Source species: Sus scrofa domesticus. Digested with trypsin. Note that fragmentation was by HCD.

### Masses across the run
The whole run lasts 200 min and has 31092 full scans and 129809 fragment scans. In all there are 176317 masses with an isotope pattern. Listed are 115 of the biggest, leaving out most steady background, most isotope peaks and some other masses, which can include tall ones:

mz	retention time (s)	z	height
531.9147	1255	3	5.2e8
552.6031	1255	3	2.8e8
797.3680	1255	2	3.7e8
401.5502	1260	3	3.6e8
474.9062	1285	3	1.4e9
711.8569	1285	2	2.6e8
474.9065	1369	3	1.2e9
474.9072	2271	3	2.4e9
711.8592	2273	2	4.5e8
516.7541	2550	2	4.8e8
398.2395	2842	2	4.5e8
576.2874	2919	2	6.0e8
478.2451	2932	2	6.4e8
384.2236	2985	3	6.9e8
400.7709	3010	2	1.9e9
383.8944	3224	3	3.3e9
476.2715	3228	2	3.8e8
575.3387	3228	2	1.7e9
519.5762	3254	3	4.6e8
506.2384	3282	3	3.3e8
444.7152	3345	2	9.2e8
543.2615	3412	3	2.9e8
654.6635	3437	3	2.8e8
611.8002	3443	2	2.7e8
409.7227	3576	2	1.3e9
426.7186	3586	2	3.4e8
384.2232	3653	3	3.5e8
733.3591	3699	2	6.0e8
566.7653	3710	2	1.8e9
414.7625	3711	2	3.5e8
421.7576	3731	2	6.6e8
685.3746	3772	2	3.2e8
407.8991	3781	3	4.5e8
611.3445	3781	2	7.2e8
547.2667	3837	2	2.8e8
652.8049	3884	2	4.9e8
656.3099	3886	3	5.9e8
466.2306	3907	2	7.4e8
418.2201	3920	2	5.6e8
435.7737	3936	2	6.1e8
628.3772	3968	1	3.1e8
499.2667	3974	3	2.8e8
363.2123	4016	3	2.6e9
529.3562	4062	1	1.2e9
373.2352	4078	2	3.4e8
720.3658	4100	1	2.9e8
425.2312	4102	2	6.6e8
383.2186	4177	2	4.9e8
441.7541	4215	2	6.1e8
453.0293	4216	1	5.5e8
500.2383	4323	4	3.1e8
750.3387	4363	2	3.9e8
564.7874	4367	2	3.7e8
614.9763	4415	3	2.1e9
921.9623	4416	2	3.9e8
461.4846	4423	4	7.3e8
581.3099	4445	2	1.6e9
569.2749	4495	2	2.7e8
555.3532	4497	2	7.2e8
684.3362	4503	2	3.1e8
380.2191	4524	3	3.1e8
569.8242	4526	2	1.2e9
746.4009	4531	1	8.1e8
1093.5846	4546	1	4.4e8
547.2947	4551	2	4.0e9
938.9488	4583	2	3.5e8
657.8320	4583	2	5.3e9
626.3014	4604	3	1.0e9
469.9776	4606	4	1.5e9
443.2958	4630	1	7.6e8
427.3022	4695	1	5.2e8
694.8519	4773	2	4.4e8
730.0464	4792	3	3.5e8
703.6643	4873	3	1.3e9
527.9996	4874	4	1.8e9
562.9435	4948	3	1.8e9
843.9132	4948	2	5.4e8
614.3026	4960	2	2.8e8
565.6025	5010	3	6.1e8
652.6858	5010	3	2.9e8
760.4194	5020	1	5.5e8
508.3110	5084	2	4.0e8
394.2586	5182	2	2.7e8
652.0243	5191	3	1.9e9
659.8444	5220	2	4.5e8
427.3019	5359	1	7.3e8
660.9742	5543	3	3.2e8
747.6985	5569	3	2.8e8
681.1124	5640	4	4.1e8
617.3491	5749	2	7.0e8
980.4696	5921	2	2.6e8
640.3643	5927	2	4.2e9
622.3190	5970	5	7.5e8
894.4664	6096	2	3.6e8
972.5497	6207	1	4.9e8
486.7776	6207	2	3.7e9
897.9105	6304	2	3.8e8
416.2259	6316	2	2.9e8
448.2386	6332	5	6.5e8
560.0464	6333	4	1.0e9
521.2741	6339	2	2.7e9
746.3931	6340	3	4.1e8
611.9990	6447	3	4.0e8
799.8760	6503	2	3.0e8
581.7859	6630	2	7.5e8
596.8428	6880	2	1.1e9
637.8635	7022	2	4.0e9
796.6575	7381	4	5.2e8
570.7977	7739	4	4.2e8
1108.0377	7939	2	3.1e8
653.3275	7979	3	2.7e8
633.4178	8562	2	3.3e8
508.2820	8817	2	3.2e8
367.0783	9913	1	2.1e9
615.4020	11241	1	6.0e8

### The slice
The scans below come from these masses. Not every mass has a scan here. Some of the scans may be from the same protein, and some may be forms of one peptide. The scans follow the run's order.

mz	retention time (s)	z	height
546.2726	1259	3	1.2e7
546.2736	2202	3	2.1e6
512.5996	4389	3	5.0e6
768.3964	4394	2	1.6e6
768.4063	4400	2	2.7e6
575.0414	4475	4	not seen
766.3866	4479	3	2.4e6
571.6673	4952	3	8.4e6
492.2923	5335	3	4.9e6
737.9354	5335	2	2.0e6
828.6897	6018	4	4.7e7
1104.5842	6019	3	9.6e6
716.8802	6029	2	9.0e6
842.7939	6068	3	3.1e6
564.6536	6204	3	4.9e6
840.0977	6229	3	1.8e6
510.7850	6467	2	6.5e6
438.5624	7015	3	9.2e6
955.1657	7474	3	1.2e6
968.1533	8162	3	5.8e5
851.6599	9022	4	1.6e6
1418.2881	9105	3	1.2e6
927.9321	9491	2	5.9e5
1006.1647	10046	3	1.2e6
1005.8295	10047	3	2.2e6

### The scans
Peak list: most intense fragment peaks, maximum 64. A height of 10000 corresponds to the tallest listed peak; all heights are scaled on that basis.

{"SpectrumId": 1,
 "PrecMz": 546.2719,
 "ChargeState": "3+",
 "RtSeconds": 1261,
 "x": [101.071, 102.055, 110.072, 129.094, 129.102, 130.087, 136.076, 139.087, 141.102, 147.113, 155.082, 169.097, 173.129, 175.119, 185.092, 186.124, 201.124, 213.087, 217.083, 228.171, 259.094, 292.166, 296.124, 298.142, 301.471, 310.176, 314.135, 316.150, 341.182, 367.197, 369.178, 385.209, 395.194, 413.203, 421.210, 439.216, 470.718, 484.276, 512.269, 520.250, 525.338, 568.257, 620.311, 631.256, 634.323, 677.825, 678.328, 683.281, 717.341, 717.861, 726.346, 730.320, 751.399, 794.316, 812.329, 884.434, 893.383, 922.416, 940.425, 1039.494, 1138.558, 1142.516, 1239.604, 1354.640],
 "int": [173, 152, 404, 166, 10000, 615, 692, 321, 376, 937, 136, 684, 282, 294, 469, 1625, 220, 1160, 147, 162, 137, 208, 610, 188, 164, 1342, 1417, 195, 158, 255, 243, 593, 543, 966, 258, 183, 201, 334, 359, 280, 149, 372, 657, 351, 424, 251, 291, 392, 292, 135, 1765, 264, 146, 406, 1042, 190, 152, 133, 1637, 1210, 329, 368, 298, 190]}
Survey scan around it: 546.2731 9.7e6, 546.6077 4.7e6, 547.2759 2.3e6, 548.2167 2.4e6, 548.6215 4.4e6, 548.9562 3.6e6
Interpreted peaks:
147.113  y1 +K
310.176  y2 +Y
439.216  y3 +E
568.257  y4 +E
683.281  y5 +D
812.329  y6 +E
940.425  y7 +K
470.718  y7(2+)
1039.494  y8 +V
520.250  y8(2+)
1138.558  y9 +V
1239.604  y10 +T
620.311  y10(2+)
1354.640  y11 +D
677.825  y11(2+)
726.346  y12(2+) +P
186.124  b2 +GK
129.102  y1-H2O
130.087  y1-NH3
292.166  y2-H2O
421.210  y3-H2O
794.316  y6-H2O
922.416  y7-H2O
717.341  y12-H2O(2+)
169.097  b2-NH3
173.129  int. TV-CO
185.092  int. PD-CO
201.124  int. TV
213.087  int. PD
217.083  int. DT
228.171  int. VK
259.094  int. EE
296.124  int. PDT-H2O
314.135  int. PDT
316.150  int. DTV
341.182  int. KPD
413.203  int. PDTV
512.269  int. PDTVV
102.055  immonium E
136.076  immonium Y
678.328  y11(2+) M+1
Best candidate: GKPDTVVKEDEEYK
Reliability: near certain, 99%
Close rivals: none in contention
Protein: Acetyl-CoA acetyltransferase, mitochondrial (ACAT1, A0A4X1UUQ1)

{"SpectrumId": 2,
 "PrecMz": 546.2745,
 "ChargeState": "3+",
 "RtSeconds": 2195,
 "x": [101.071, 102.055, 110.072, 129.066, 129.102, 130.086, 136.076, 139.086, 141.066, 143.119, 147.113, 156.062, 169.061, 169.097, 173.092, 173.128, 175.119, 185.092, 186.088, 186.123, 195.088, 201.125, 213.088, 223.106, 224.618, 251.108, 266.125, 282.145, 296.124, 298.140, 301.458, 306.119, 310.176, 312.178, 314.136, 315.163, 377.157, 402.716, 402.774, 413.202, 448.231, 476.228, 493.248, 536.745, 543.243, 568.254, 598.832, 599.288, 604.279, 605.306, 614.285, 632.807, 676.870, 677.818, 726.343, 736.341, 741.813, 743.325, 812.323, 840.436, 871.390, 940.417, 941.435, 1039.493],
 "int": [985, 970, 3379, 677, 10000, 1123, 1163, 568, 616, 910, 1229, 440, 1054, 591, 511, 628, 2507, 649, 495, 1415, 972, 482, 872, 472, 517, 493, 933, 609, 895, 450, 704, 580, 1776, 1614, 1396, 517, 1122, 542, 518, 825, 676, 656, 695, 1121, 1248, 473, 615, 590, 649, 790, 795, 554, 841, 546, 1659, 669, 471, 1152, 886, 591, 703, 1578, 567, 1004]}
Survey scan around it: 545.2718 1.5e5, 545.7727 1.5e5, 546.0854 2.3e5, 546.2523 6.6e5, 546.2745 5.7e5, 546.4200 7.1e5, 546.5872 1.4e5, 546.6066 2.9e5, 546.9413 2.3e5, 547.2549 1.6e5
Same precursor as scan 1, but 16 min later. The peaks in common include scan 1's y1, y2, y4, y6, y7, y8, y11(2+) and y12(2+).
Interpreted peaks:
147.113  y1 +K
310.176  y2 +Y
568.254  y4 +EE
812.323  y6 +ED
940.417  y7 +K
1039.493  y8 +V
677.818  y11(2+) +DTV
726.343  y12(2+) +P
186.123  b2 +GK
129.102  y1-H2O
130.086  y1-NH3
169.097  b2-NH3
413.202  int. PDTV
102.055  immonium E
136.076  immonium Y
Best candidate: GKPDTVVKEDEEYK
Reliability: near certain, 99%
Close rivals: none in contention
Protein: Acetyl-CoA acetyltransferase, mitochondrial (ACAT1, A0A4X1UUQ1)

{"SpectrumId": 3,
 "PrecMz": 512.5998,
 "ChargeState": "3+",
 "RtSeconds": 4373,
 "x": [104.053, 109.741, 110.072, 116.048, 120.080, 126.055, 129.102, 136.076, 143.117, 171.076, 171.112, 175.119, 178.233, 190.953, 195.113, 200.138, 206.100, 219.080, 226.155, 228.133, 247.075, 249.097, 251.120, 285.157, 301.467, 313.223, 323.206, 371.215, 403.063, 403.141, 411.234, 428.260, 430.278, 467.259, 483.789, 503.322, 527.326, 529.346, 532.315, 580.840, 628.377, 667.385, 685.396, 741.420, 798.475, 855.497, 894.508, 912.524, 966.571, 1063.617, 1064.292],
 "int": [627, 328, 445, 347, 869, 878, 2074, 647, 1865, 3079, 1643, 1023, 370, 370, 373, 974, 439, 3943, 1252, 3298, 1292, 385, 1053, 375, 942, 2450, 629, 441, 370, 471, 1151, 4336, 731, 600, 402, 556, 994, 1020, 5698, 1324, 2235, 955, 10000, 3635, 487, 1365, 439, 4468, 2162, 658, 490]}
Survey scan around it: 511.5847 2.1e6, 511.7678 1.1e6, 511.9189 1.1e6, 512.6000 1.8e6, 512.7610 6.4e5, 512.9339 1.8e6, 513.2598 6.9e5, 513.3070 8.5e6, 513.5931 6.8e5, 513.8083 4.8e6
Interpreted peaks:
175.119  y1 +R
430.278  y4 +ALA
529.346  y5 +V
741.420  y7 +PD
371.215  y7(2+)
966.571  y9 +PK
483.789  y9(2+)
1063.617  y10 +P
532.315  y10(2+)
580.840  y11(2+) +P
247.075  b2 +DM
219.080  a2
323.206  int. PPK
104.053  immonium M
Best candidate: DMEPPPKPDVALAR
Reliability: near certain, 99%
Close rivals: none in contention
Protein: Microtubule-associated protein (A0A480TI18)

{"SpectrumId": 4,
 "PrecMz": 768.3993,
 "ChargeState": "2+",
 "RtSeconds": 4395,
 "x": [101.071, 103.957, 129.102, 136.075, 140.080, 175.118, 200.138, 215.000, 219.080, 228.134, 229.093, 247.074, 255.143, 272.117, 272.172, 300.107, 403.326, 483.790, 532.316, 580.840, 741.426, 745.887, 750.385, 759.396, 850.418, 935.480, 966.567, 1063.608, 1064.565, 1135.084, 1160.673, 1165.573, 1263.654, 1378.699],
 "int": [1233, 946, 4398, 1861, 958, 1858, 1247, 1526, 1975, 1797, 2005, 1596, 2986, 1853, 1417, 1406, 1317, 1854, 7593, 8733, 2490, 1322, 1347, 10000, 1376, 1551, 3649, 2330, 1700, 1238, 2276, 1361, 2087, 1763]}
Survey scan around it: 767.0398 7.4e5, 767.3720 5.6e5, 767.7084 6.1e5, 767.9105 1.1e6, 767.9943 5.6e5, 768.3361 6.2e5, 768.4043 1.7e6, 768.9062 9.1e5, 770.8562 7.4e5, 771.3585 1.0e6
Same neutral mass as scan 3, at another charge and at about the same time. The peaks in common include scan 3's b2, y1, y7, y9, y9(2+), y10, y10(2+) and y11(2+).
Interpreted peaks:
175.118  y1 +R
741.426  y7
966.567  y9 +PK
483.790  y9(2+)
1063.608  y10 +P
532.316  y10(2+)
1160.673  y11 +P
580.840  y11(2+)
247.074  b2 +DM
219.080  a2
759.396  precursor-H2O(2+)
Best candidate: DMEPPPKPDVALAR
Reliability: very likely, 90%
Close rivals: none in contention
Protein: Microtubule-associated protein (A0A480TI18)

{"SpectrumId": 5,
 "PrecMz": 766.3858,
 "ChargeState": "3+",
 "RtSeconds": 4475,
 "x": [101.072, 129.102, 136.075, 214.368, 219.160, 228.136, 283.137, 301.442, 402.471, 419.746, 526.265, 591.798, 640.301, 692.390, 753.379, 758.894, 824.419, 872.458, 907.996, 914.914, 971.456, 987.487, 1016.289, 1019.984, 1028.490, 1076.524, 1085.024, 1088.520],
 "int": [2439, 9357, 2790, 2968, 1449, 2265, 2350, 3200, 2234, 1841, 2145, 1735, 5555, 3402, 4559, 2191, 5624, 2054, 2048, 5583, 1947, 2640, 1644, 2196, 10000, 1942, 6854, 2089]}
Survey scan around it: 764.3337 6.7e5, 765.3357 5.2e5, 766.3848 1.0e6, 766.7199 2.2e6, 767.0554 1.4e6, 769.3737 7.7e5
Interpreted peaks:
526.265  y4
640.301  y5 +N
753.379  y6 +I
824.419  y7 +A
987.487  y8 +Y
1088.520  y9 +T
914.914  y15(2+)
971.456  y16(2+) +I
1028.490  y17(2+) +N
1085.024  y18(2+) +L
1019.984  y17-NH3(2+)
1076.524  y18-NH3(2+)
101.072  immonium Q
136.075  immonium Y
Best candidate: KLNIPRDEQDTYAINSYTR
Reliability: near certain, 99%
Close rivals: none in contention
Protein: Acetyl-CoA acetyltransferase, mitochondrial (ACAT1, A0A4X1UUQ1)

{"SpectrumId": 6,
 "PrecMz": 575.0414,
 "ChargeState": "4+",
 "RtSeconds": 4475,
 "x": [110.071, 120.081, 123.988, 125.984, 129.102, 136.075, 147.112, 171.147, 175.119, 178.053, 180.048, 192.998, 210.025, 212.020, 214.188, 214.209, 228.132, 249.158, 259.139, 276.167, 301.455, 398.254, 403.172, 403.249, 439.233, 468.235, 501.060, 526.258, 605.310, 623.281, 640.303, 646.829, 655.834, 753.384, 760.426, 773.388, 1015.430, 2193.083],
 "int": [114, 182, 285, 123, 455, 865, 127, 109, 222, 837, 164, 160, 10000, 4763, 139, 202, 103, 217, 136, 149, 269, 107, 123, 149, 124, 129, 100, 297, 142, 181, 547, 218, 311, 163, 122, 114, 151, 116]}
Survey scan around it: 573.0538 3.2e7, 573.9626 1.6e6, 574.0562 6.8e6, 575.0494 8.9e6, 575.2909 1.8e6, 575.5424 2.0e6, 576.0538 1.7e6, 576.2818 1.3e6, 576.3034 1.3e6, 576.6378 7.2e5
Same neutral mass as scan 5, at another charge and at about the same time. The peaks in common include scan 5's y4, y5 and y6.
Interpreted peaks:
175.119  y1 +R
276.167  y2 +T
439.233  y3 +Y
526.258  y4 +S
640.303  y5 +N
753.384  y6 +I
605.310  b10(2+)
655.834  b11(2+) +T
259.139  y2-NH3
623.281  y5-NH3
646.829  b11-H2O(2+)
214.188  a2
136.075  immonium Y
Best candidate: KLNIPRDEQDTYAINSYTR
Reliability: very likely, 90%
Close rivals: none in contention
Protein: Acetyl-CoA acetyltransferase, mitochondrial (ACAT1, A0A4X1UUQ1)

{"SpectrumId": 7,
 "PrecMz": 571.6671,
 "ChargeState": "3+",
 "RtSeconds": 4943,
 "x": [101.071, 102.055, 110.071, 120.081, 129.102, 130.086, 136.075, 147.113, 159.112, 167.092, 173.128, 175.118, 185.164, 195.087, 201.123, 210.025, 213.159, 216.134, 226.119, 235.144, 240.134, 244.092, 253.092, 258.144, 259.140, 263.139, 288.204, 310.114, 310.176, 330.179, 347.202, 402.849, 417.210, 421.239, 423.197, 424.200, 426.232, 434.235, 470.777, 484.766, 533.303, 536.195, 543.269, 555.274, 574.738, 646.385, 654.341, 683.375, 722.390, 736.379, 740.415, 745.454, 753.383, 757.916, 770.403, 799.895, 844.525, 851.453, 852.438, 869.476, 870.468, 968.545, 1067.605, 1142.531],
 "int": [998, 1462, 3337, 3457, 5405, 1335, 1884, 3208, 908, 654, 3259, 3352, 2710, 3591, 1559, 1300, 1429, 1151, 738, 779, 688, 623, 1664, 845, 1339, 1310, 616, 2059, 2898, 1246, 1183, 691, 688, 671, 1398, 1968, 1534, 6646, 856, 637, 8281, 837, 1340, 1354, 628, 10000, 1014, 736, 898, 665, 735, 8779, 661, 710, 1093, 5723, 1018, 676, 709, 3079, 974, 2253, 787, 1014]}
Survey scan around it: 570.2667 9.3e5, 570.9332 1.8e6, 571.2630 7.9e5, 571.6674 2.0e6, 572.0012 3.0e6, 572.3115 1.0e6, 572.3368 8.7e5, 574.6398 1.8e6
Interpreted peaks:
175.118  y1 +R
347.202  y3 +AT
434.235  y4 +S
533.303  y5 +V
646.385  y6 +I
745.454  y7 +V
844.525  y8 +V
869.476  b8
968.545  b9 +V
1067.605  b10 +V
259.140  y2-NH3
330.179  y3-NH3
417.210  y4-NH3
851.453  b8-H2O
852.438  b8-NH3
426.232  b8-H2O(2+)
159.112  a2
185.164  int. VI-CO
213.159  int. VI
216.134  int. SK
240.134  int. VSA-H2O
244.092  int. NE
258.144  int. VSA
555.274  int. PTLNE
654.341  int. PTLNEV
102.055  immonium E
Best candidate: VSKPTLNEVVIVSATR
Reliability: very likely, 90%
Close rivals: none in contention
Protein: Acetyl-CoA acetyltransferase, mitochondrial (ACAT1, A0A4X1UUQ1)

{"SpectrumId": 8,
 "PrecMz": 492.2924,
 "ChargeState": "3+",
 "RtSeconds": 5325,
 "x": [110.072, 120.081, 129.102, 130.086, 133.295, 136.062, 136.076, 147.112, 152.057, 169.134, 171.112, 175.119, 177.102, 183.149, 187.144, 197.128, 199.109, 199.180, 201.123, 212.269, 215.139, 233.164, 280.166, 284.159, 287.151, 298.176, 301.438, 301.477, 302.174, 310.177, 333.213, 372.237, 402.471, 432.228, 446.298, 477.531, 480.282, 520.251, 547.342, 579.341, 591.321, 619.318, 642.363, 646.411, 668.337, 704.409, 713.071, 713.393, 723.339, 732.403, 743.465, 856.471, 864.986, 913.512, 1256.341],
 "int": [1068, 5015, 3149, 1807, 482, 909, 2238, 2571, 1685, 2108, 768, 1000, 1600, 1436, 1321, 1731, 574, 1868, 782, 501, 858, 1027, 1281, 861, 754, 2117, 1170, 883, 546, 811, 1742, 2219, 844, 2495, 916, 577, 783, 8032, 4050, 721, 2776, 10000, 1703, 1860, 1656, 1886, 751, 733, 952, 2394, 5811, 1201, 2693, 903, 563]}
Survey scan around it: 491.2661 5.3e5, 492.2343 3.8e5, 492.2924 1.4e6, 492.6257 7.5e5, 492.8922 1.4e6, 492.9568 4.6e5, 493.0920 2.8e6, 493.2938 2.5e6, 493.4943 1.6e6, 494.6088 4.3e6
Interpreted peaks:
147.112  y1 +K
333.213  y3 +SV
446.298  y4 +I
547.342  y5 +T
646.411  y6 +V
743.465  y7 +P
372.237  y7(2+)
520.251  b4
619.318  b5 +V
732.403  b6 +I
129.102  y1-H2O
130.086  y1-NH3
215.139  y4-NH3(2+)
287.151  b2-NH3
591.321  a5
704.409  a6
169.134  int. PV-CO
197.128  int. PV
201.123  int. VT
280.166  int. PVT-H2O
298.176  int. PVT
120.081  immonium F
Best candidate: FRSEVIPVTISVK
Reliability: near certain, 99%
Close rivals: none in contention
Protein: Acetyl-CoA acetyltransferase, mitochondrial (ACAT1, A0A4X1UUQ1)

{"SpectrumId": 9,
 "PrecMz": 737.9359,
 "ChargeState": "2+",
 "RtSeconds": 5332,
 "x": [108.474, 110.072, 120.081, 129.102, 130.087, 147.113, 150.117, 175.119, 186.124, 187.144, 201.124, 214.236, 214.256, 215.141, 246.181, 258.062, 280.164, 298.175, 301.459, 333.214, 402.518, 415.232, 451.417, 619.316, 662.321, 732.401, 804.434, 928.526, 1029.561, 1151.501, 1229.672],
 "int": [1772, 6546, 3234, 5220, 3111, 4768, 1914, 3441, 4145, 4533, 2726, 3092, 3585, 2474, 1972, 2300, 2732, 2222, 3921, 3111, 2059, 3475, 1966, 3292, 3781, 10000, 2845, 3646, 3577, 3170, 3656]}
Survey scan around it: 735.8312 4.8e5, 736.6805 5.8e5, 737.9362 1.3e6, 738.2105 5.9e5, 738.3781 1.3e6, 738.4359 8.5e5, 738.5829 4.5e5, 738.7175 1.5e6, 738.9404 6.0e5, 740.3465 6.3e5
The same neutral mass as scan 8, at another charge and at about the same time. The peaks in common include that scan's b5, b6, y1 and y3.
Interpreted peaks:
147.113  y1 +K
246.181  y2 +V
333.214  y3 +S
619.316  b5
732.401  b6 +I
415.232  b7(2+) +P
928.526  b8 +V
1029.561  b9 +T
1229.672  b11 +IS
129.102  y1-H2O
130.087  y1-NH3
201.124  int. VT
280.164  int. PVT-H2O
298.175  int. PVT
120.081  immonium F
Best candidate: FRSEVIPVTISVK
Reliability: near certain, 99%
Close rivals: none in contention
Protein: Acetyl-CoA acetyltransferase, mitochondrial (ACAT1, A0A4X1UUQ1)

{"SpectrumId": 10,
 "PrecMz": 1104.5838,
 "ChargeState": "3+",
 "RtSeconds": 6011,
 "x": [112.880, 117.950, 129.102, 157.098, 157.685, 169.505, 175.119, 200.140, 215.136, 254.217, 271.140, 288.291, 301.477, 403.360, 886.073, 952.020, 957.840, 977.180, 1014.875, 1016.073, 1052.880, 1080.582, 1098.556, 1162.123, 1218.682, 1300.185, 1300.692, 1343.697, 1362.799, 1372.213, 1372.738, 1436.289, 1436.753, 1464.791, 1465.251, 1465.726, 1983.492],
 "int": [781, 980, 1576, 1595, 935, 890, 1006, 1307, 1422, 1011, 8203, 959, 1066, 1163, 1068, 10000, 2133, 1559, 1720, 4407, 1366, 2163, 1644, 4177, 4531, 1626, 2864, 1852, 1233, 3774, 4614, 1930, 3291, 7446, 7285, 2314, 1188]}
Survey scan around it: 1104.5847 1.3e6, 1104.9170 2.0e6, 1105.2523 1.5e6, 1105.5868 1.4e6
Interpreted peaks:
175.119  y1 +R
1362.799  y13
952.020  y18(2+)
1016.073  y19(2+) +K
1080.582  y20(2+) +E
1162.123  y21(2+) +Y
1218.682  y22(2+) +I
1300.185  y23(2+) +Y
1343.697  y24(2+) +S
1372.213  y25(2+) +G
1464.791  y28(2+) +GGA
157.098  b2 +GV
271.140  b3 +N
129.102  a2
1300.692  y23(2+) M+1
Best candidate: GVNIGGAGSYIYEKPSAERPQVTGPIEVPVAR
Reliability: very likely, 90%
Close rivals: none in contention
Protein: Cysteine-rich protein 2 (CRIP2, A0A4X1U1U1)

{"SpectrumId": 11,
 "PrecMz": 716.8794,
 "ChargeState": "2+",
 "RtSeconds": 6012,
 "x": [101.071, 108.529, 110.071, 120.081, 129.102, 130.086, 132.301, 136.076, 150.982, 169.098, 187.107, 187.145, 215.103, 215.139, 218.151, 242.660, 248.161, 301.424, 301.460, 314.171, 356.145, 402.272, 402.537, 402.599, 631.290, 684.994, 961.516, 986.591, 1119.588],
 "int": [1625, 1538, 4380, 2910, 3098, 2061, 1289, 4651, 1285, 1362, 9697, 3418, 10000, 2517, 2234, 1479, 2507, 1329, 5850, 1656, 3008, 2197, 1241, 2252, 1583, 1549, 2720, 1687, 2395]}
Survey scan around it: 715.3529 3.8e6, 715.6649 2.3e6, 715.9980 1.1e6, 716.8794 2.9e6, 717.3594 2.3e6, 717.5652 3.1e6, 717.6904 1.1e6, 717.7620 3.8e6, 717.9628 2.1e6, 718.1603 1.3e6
Interpreted peaks:
218.151  y2 +AK
402.272  y4 +AL
961.516  y9
1119.588  y11 +SA
215.103  b2 +DV
314.171  b3 +V
129.102  y1-H2O
130.086  y1-NH3
187.107  a2
Best candidate: DVVSATETEVALAK
Reliability: very likely, 90%
Close rivals: none in contention
Protein: Microtubule-associated protein (A0A480TI18)

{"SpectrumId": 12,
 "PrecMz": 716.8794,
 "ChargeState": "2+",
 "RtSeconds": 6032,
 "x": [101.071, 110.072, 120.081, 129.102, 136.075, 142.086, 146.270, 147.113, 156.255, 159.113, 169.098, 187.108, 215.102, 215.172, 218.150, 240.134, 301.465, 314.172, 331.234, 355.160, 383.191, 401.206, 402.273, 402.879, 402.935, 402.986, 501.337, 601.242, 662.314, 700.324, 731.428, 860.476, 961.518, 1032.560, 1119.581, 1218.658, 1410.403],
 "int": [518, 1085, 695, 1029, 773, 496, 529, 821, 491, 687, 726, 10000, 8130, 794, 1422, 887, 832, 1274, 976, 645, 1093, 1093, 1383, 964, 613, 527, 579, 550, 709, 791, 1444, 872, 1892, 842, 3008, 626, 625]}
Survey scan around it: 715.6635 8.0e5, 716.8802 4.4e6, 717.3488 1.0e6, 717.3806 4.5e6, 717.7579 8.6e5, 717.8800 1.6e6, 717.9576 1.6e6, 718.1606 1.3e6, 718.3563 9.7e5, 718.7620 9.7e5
The same precursor as scan 11 and at about the same time. The peaks in common include that scan's b2, b3, y2, y4, y9 and y11.
Interpreted peaks:
147.113  y1 +K
218.150  y2 +A
331.234  y3 +L
402.273  y4 +A
501.337  y5 +V
731.428  y7 +TE
860.476  y8 +E
961.518  y9 +T
1032.560  y10 +A
1119.581  y11 +S
1218.658  y12 +V
215.102  b2 +DV
314.172  b3 +V
401.206  b4 +S
129.102  y1-H2O
383.191  b4-H2O
187.108  a2
Best candidate: DVVSATETEVALAK
Reliability: near certain, 99%
Close rivals: none in contention
Protein: Microtubule-associated protein (A0A480TI18)

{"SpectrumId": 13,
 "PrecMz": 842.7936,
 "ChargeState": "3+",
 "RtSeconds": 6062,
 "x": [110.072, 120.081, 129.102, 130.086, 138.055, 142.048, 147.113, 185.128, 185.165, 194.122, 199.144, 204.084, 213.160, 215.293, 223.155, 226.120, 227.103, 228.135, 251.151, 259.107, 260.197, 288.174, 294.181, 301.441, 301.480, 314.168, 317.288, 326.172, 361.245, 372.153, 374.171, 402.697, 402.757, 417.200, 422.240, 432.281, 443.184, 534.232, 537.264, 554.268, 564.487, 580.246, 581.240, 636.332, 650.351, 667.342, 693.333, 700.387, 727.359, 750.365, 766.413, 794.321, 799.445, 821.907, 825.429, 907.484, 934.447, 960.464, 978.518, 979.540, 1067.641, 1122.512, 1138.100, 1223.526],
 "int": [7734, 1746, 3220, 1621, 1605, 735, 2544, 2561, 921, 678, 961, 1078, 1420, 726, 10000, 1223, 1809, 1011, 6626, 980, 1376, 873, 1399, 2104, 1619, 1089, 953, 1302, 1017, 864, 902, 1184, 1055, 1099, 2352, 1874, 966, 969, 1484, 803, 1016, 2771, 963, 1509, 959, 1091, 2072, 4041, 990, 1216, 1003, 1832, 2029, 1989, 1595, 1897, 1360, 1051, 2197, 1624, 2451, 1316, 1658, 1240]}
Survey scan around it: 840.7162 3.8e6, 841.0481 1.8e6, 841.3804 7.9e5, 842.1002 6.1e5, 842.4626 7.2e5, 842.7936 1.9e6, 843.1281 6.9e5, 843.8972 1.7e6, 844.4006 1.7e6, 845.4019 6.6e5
Interpreted peaks:
147.113  y1 +K
260.197  y2 +L
361.245  y3 +T
432.281  y4 +A
1067.641  y10
1138.100  y22(2+)
251.151  b2 +HI
667.342  b6
766.413  b7 +V
821.907  b16(2+)
934.447  b18(2+) +PQ
129.102  y1-H2O
130.086  y1-NH3
223.155  a2
226.120  int. AGP
417.200  int. SSLE
110.072  immonium H
Best candidate: HISSLEVIGAGPHC(+57.02)PSPQLIATLK as its M+1 isotope
Reliability: very likely, 90%
Close rivals: none in contention
Protein: Platelet factor 4 (PF4, P30034)

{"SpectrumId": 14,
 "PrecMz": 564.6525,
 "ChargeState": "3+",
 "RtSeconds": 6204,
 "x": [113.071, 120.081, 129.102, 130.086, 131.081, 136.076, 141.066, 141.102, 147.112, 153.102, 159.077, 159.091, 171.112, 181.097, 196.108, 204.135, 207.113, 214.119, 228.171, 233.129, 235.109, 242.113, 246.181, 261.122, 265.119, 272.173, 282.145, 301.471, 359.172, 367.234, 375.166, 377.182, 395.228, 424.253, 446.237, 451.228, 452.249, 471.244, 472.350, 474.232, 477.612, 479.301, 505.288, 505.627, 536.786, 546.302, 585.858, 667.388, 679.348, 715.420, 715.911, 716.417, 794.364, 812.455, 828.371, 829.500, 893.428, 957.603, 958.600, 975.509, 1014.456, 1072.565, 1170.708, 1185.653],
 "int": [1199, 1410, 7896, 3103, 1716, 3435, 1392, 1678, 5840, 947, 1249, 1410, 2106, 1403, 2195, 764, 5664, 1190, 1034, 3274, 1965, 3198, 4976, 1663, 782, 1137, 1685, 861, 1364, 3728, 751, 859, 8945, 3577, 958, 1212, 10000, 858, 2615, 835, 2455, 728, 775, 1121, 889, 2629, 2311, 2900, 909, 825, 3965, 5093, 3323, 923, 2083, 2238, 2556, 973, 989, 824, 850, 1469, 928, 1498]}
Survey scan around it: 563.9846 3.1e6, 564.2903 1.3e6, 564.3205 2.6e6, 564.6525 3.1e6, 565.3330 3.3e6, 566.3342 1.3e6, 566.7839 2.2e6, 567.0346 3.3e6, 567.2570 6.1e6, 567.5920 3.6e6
Interpreted peaks:
147.112  y1 +K
246.181  y2 +V
472.350  y4 +LI
716.417  y6 +ED
829.500  y7 +L
957.603  y8 +K
479.301  y8(2+)
1170.708  y11 +GGV
585.858  y11(2+)
667.388  y12(2+) +Y
715.911  y13(2+) +P
477.612  y13(3+)
159.077  b2 +GT
129.102  y1-H2O
130.086  y1-NH3
228.171  y2-H2O
141.066  b2-H2O
242.113  b3-H2O
131.081  a2
214.119  int. GGV
375.166  int. PYGG
377.182  int. YGGV
471.244  int. LEDL
474.232  int. PYGGV
136.076  immonium Y
958.600  y8 M+1
Best candidate: GTTPYGGVKLEDLIVK as its M+2 isotope
Reliability: near certain, 99%
Close rivals: none in contention
Protein: Acetyl-CoA acetyltransferase, mitochondrial (ACAT1, A0A4X1UUQ1)

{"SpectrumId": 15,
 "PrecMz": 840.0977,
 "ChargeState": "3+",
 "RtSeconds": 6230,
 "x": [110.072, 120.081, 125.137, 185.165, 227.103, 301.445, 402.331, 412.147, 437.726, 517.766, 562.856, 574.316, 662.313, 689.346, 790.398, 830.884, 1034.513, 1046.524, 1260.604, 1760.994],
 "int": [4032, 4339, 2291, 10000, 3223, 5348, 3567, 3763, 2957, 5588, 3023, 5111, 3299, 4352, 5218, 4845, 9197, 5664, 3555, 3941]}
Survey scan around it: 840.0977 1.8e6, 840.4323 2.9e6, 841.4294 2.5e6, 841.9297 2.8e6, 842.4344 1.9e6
Interpreted peaks:
574.316  y5
689.346  y6 +N(+0.98)
790.398  y7 +T
1034.513  y9 +PF
517.766  y9(2+)
1260.604  y11 +PE
185.165  a2
227.103  int. PE
110.072  immonium H
120.081  immonium F
Best candidate: VIPSQEHLSGPLPEPFTN(+0.98)GEIQK
Reliability: toss-up, 60%
Close rivals: none in contention
Protein: Na(+)/H(+) exchange regulatory cofactor NHE-RF1 (A0A480M1R3), if the peptide is right

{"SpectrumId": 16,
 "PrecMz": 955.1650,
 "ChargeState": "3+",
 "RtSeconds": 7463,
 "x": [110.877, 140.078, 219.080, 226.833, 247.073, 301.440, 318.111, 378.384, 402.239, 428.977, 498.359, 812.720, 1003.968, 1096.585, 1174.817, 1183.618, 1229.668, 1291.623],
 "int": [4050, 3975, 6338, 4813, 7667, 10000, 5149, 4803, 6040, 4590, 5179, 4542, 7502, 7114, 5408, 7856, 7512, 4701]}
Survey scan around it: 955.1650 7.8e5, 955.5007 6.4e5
Interpreted peaks:
1096.585  y10
1183.618  y11 +S
1229.668  y24(2+)
247.073  b2 +DM
318.111  b3 +A
219.080  a2
Best candidate: DMASPPGIEVALGKDVVSPPETEVTPVK as its M+1 isotope
Reliability: toss-up, 60%
Close rivals: none in contention
Protein: Microtubule-associated protein (A0A480TI18), if the peptide is right

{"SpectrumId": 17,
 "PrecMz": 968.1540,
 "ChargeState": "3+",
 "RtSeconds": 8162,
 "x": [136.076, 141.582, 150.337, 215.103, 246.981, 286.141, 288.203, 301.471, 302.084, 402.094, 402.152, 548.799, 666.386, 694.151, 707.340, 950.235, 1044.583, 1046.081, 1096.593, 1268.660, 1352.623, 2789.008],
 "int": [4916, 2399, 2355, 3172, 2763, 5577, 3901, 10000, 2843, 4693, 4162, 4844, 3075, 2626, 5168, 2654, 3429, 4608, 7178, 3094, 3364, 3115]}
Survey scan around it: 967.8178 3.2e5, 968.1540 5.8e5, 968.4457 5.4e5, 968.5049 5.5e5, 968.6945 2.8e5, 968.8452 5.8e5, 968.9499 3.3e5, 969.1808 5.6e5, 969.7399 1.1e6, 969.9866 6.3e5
Interpreted peaks:
1096.593  y10
548.799  y10(2+)
215.103  b2 +DV
286.141  b3 +A
Best candidate: DVALSSETELALTGNMATPPETEVTPVK as its M+2 isotope
Reliability: toss-up, 60%
Close rivals: none in contention
Protein: Microtubule-associated protein (A0A480TI18), if the peptide is right

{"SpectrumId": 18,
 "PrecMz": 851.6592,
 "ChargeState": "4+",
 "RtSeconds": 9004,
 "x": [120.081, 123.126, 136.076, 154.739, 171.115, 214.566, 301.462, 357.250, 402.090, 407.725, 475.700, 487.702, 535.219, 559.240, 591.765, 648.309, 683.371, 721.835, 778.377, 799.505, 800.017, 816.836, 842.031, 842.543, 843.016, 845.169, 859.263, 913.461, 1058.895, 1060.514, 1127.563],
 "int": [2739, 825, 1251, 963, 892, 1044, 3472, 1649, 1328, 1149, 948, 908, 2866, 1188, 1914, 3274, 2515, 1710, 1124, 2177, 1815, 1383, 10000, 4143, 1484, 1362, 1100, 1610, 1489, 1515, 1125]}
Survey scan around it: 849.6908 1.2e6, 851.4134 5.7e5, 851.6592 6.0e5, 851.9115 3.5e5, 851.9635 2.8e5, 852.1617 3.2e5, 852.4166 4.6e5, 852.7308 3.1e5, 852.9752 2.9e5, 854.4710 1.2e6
Interpreted peaks:
357.250  y3 +PLK
683.371  y6 +PND
913.461  y8 +TE
1060.514  y9 +F
535.219  b9(2+)
591.765  b10(2+) +L
648.309  b11(2+) +L
721.835  b12(2+) +F
778.377  b13(2+) +L
120.081  immonium F
Best candidate: MHRDDGLEDLLFLPSGTTDASAFTEPNDPLK as its M+1 isotope
Reliability: very likely, 90%
Close rivals: none in contention
Protein: Microtubule-associated protein (A0A480TI18)

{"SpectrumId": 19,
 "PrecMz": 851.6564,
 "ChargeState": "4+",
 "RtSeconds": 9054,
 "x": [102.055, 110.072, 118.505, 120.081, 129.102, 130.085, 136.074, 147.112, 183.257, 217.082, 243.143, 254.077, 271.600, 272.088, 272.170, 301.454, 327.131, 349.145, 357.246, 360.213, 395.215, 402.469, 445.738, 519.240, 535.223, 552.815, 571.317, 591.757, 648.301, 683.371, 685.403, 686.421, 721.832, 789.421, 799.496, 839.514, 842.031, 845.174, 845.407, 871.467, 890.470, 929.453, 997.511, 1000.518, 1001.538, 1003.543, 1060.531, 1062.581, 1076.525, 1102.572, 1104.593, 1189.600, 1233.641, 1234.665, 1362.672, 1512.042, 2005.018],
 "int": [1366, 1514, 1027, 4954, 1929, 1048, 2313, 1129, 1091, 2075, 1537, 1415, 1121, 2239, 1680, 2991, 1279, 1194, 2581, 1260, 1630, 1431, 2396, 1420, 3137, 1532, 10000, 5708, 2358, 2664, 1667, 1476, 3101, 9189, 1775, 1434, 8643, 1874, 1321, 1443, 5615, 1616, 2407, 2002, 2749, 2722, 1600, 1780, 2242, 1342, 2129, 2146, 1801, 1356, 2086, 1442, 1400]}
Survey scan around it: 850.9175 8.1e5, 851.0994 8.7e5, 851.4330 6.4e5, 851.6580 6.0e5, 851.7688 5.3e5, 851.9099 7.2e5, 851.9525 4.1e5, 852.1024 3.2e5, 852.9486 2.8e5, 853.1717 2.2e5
Interpreted peaks:
147.112  y1 +K
357.246  y3 +PL
683.371  y6 +PND
1060.531  y9 +FTE
535.223  b9(2+)
591.757  b10(2+) +L
648.301  b11(2+) +L
721.832  b12(2+) +F
129.102  y1-H2O
130.085  y1-NH3
102.055  immonium E
110.072  immonium H
120.081  immonium F
Best candidate: MHRDDGLEDLLFLPSGTTDASAFTEPNDPLK as its M+1 isotope
Reliability: very likely, 90%
Close rivals: none in contention
Protein: Microtubule-associated protein (A0A480TI18)

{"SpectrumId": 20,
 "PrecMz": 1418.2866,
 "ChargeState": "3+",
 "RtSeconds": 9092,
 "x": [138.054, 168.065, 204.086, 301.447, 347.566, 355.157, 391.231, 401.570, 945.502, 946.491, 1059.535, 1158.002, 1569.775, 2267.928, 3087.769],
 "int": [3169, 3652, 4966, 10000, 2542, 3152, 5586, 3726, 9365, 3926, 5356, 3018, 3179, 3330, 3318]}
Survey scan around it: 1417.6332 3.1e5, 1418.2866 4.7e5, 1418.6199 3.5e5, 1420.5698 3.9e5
Interpreted peaks:
391.231  y3 +PFK
945.502  y8
1059.535  y9 +N
1569.775  y14
Best candidate: MAYQEYQNSQNWPENTNFC(+57.02)FEPEQGVNPIQTDPFK as its M+2 isotope
Reliability: long shot, 30%
Close rivals: MAYQEYQNSQN(+0.98)WPENTNFC(+57.02)FEPEQGVNPIQTDPFK as its M+1 isotope (long shot, 5%); MAYQEYQNSQNWPENTN(+0.98)FC(+57.02)FEPEQGVNPIQTDPFK as its M+1 isotope (long shot, 5%); MAYQEYQNSQNWPEN(+0.98)TNFC(+57.02)FEPEQGVNPIQTDPFK as its M+1 isotope (long shot, 5%)
A deamidated peptide is hard to tell from a heavier isotope of the unmodified one.
Protein: Microtubule-associated protein (A0A480TI18), if the peptide is right

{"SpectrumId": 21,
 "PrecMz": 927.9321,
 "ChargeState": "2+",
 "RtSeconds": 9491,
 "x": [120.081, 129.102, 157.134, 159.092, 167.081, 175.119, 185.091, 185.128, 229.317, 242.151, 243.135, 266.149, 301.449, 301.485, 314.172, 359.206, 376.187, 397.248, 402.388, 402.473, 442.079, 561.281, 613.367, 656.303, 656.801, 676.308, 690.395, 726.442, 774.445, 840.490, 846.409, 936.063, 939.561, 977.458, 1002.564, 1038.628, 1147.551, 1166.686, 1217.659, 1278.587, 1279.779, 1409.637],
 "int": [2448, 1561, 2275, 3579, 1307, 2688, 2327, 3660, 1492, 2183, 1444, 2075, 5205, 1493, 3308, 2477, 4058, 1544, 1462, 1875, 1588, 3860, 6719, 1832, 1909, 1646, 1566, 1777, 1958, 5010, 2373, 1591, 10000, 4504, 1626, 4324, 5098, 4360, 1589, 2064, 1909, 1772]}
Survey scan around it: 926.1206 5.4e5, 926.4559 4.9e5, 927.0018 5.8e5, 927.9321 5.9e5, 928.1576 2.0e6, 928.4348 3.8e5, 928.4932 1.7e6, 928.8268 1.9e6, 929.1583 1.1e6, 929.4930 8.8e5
Interpreted peaks:
175.119  y1 +R
359.206  y3 +PS
561.281  y5 +MA
676.308  y6 +D
846.409  y8 +AV
977.458  y9 +M
1147.551  y11 +GL
1278.587  y12 +M
1409.637  y13 +M
185.128  b2 +AL
314.172  b3 +E
157.134  a2
Best candidate: ALEMMMGLMAVDMAPSR as its M+1 isotope
Reliability: near certain, 99%
Close rivals: none in contention
Protein: Microtubule-associated protein (A0A480TI18)

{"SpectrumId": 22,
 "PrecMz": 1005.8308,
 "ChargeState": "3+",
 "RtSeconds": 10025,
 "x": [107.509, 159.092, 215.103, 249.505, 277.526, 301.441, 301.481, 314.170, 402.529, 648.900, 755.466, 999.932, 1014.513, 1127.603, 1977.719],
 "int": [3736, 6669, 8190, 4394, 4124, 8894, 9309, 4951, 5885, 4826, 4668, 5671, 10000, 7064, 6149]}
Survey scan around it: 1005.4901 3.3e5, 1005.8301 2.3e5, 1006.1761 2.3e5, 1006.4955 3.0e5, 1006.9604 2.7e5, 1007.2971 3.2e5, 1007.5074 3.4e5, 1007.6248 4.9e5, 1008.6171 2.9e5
Interpreted peaks:
1014.513  y10
1127.603  y11 +L
215.103  b2 +DV
314.170  b3 +V
159.092  immonium W
Best candidate: DVVWPTETDVSLAENMVLPTETEAAPAK as its M+2 isotope
Reliability: toss-up, 60%
Close rivals: none in contention
Protein: Microtubule-associated protein (A0A480TI18), if the peptide is right

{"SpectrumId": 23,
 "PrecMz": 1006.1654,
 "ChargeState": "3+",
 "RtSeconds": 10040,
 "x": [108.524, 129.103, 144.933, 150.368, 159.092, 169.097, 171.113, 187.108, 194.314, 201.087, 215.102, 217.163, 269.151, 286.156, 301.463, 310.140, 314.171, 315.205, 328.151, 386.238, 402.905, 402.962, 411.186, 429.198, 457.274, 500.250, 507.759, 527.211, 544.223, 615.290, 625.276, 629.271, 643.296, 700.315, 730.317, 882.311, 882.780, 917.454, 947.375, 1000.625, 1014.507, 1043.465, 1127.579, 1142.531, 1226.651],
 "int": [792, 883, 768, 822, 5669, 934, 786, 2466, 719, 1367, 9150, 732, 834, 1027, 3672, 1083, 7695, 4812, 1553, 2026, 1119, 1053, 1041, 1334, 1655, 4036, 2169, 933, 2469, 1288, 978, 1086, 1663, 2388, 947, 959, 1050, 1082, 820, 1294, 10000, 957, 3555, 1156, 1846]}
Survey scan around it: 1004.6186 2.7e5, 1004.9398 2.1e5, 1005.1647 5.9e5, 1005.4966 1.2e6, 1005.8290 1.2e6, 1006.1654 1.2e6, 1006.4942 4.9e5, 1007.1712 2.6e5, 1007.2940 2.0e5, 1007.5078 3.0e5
Interpreted peaks:
315.205  y3 +PAK
386.238  y4 +A
457.274  y5 +A
917.454  y9
1014.507  y10 +P
507.759  y10(2+)
1127.579  y11 +L
1226.651  y12 +V
215.102  b2 +DV
314.171  b3 +V
500.250  b4 +W
1043.465  b9
1142.531  b10 +V
129.103  y1-H2O
187.108  a2
169.097  int. AP
201.087  int. AE
286.156  int. VW
310.140  int. PTE-H2O
328.151  int. PTE
429.198  int. PTET
544.223  int. PTETD
643.296  int. PTETDV
159.092  immonium W
Best candidate: DVVWPTETDVSLAENMVLPTETEAAPAK as its M+3 isotope
Reliability: very likely, 90%
Close rivals: none in contention
Protein: Microtubule-associated protein (A0A480TI18)

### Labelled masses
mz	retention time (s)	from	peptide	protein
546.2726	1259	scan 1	GKPDTVVKEDEEYK	ACAT1
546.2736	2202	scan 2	GKPDTVVKEDEEYK	ACAT1
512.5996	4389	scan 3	DMEPPPKPDVALAR	Microtubule-associated protein (A0A480TI18)
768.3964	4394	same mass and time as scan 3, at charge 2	DMEPPPKPDVALAR	Microtubule-associated protein (A0A480TI18)
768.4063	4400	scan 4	DMEPPPKPDVALAR	Microtubule-associated protein (A0A480TI18)
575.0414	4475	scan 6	KLNIPRDEQDTYAINSYTR	ACAT1
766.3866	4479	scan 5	KLNIPRDEQDTYAINSYTR	ACAT1
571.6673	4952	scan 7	VSKPTLNEVVIVSATR	ACAT1
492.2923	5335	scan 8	FRSEVIPVTISVK	ACAT1
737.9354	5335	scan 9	FRSEVIPVTISVK	ACAT1
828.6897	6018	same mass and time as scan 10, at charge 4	GVNIGGAGSYIYEKPSAERPQVTGPIEVPVAR	CRIP2
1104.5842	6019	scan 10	GVNIGGAGSYIYEKPSAERPQVTGPIEVPVAR	CRIP2
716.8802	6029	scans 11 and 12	DVVSATETEVALAK	Microtubule-associated protein (A0A480TI18)
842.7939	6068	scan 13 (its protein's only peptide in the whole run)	HISSLEVIGAGPHC(+57.02)PSPQLIATLK as its M+1 isotope	PF4 (rests on one peptide)
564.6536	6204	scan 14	GTTPYGGVKLEDLIVK as its M+2 isotope	ACAT1
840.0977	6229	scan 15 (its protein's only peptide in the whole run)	VIPSQEHLSGPLPEPFTN(+0.98)GEIQK (uncertain)	Na(+)/H(+) exchange regulatory cofactor NHE-RF1 (A0A480M1R3), if the peptide is right (rests on one peptide)
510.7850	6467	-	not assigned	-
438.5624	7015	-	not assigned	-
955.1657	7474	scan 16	DMASPPGIEVALGKDVVSPPETEVTPVK as its M+1 isotope (uncertain)	Microtubule-associated protein (A0A480TI18), if the peptide is right
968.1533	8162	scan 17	DVALSSETELALTGNMATPPETEVTPVK as its M+2 isotope (uncertain)	Microtubule-associated protein (A0A480TI18), if the peptide is right
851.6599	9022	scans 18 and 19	MHRDDGLEDLLFLPSGTTDASAFTEPNDPLK as its M+1 isotope	Microtubule-associated protein (A0A480TI18)
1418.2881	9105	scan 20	MAYQEYQNSQNWPENTNFC(+57.02)FEPEQGVNPIQTDPFK as its M+2 isotope (only a guess)	Microtubule-associated protein (A0A480TI18), if the peptide is right
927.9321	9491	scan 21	ALEMMMGLMAVDMAPSR as its M+1 isotope	Microtubule-associated protein (A0A480TI18)
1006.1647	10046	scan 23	DVVWPTETDVSLAENMVLPTETEAAPAK as its M+3 isotope	Microtubule-associated protein (A0A480TI18)
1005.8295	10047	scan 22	DVVWPTETDVSLAENMVLPTETEAAPAK as its M+2 isotope (uncertain)	Microtubule-associated protein (A0A480TI18), if the peptide is right

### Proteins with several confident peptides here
- Scans 1, 2, 5, 6, 7, 8, 9 and 14: 5 peptides of Acetyl-CoA acetyltransferase, mitochondrial (ACAT1, A0A4X1UUQ1). These scans cover residues 33-48, 165-180, 202-220 and 230-256 of its 426 residues.
- Scans 3, 4, 11, 12, 18, 19, 21 and 23: 5 peptides of Microtubule-associated protein (A0A480TI18). These scans cover residues 142-172, 239-255, 264-291 and 320-347 of its 2298 residues. Scans 16, 17, 20 and 22 may belong here too.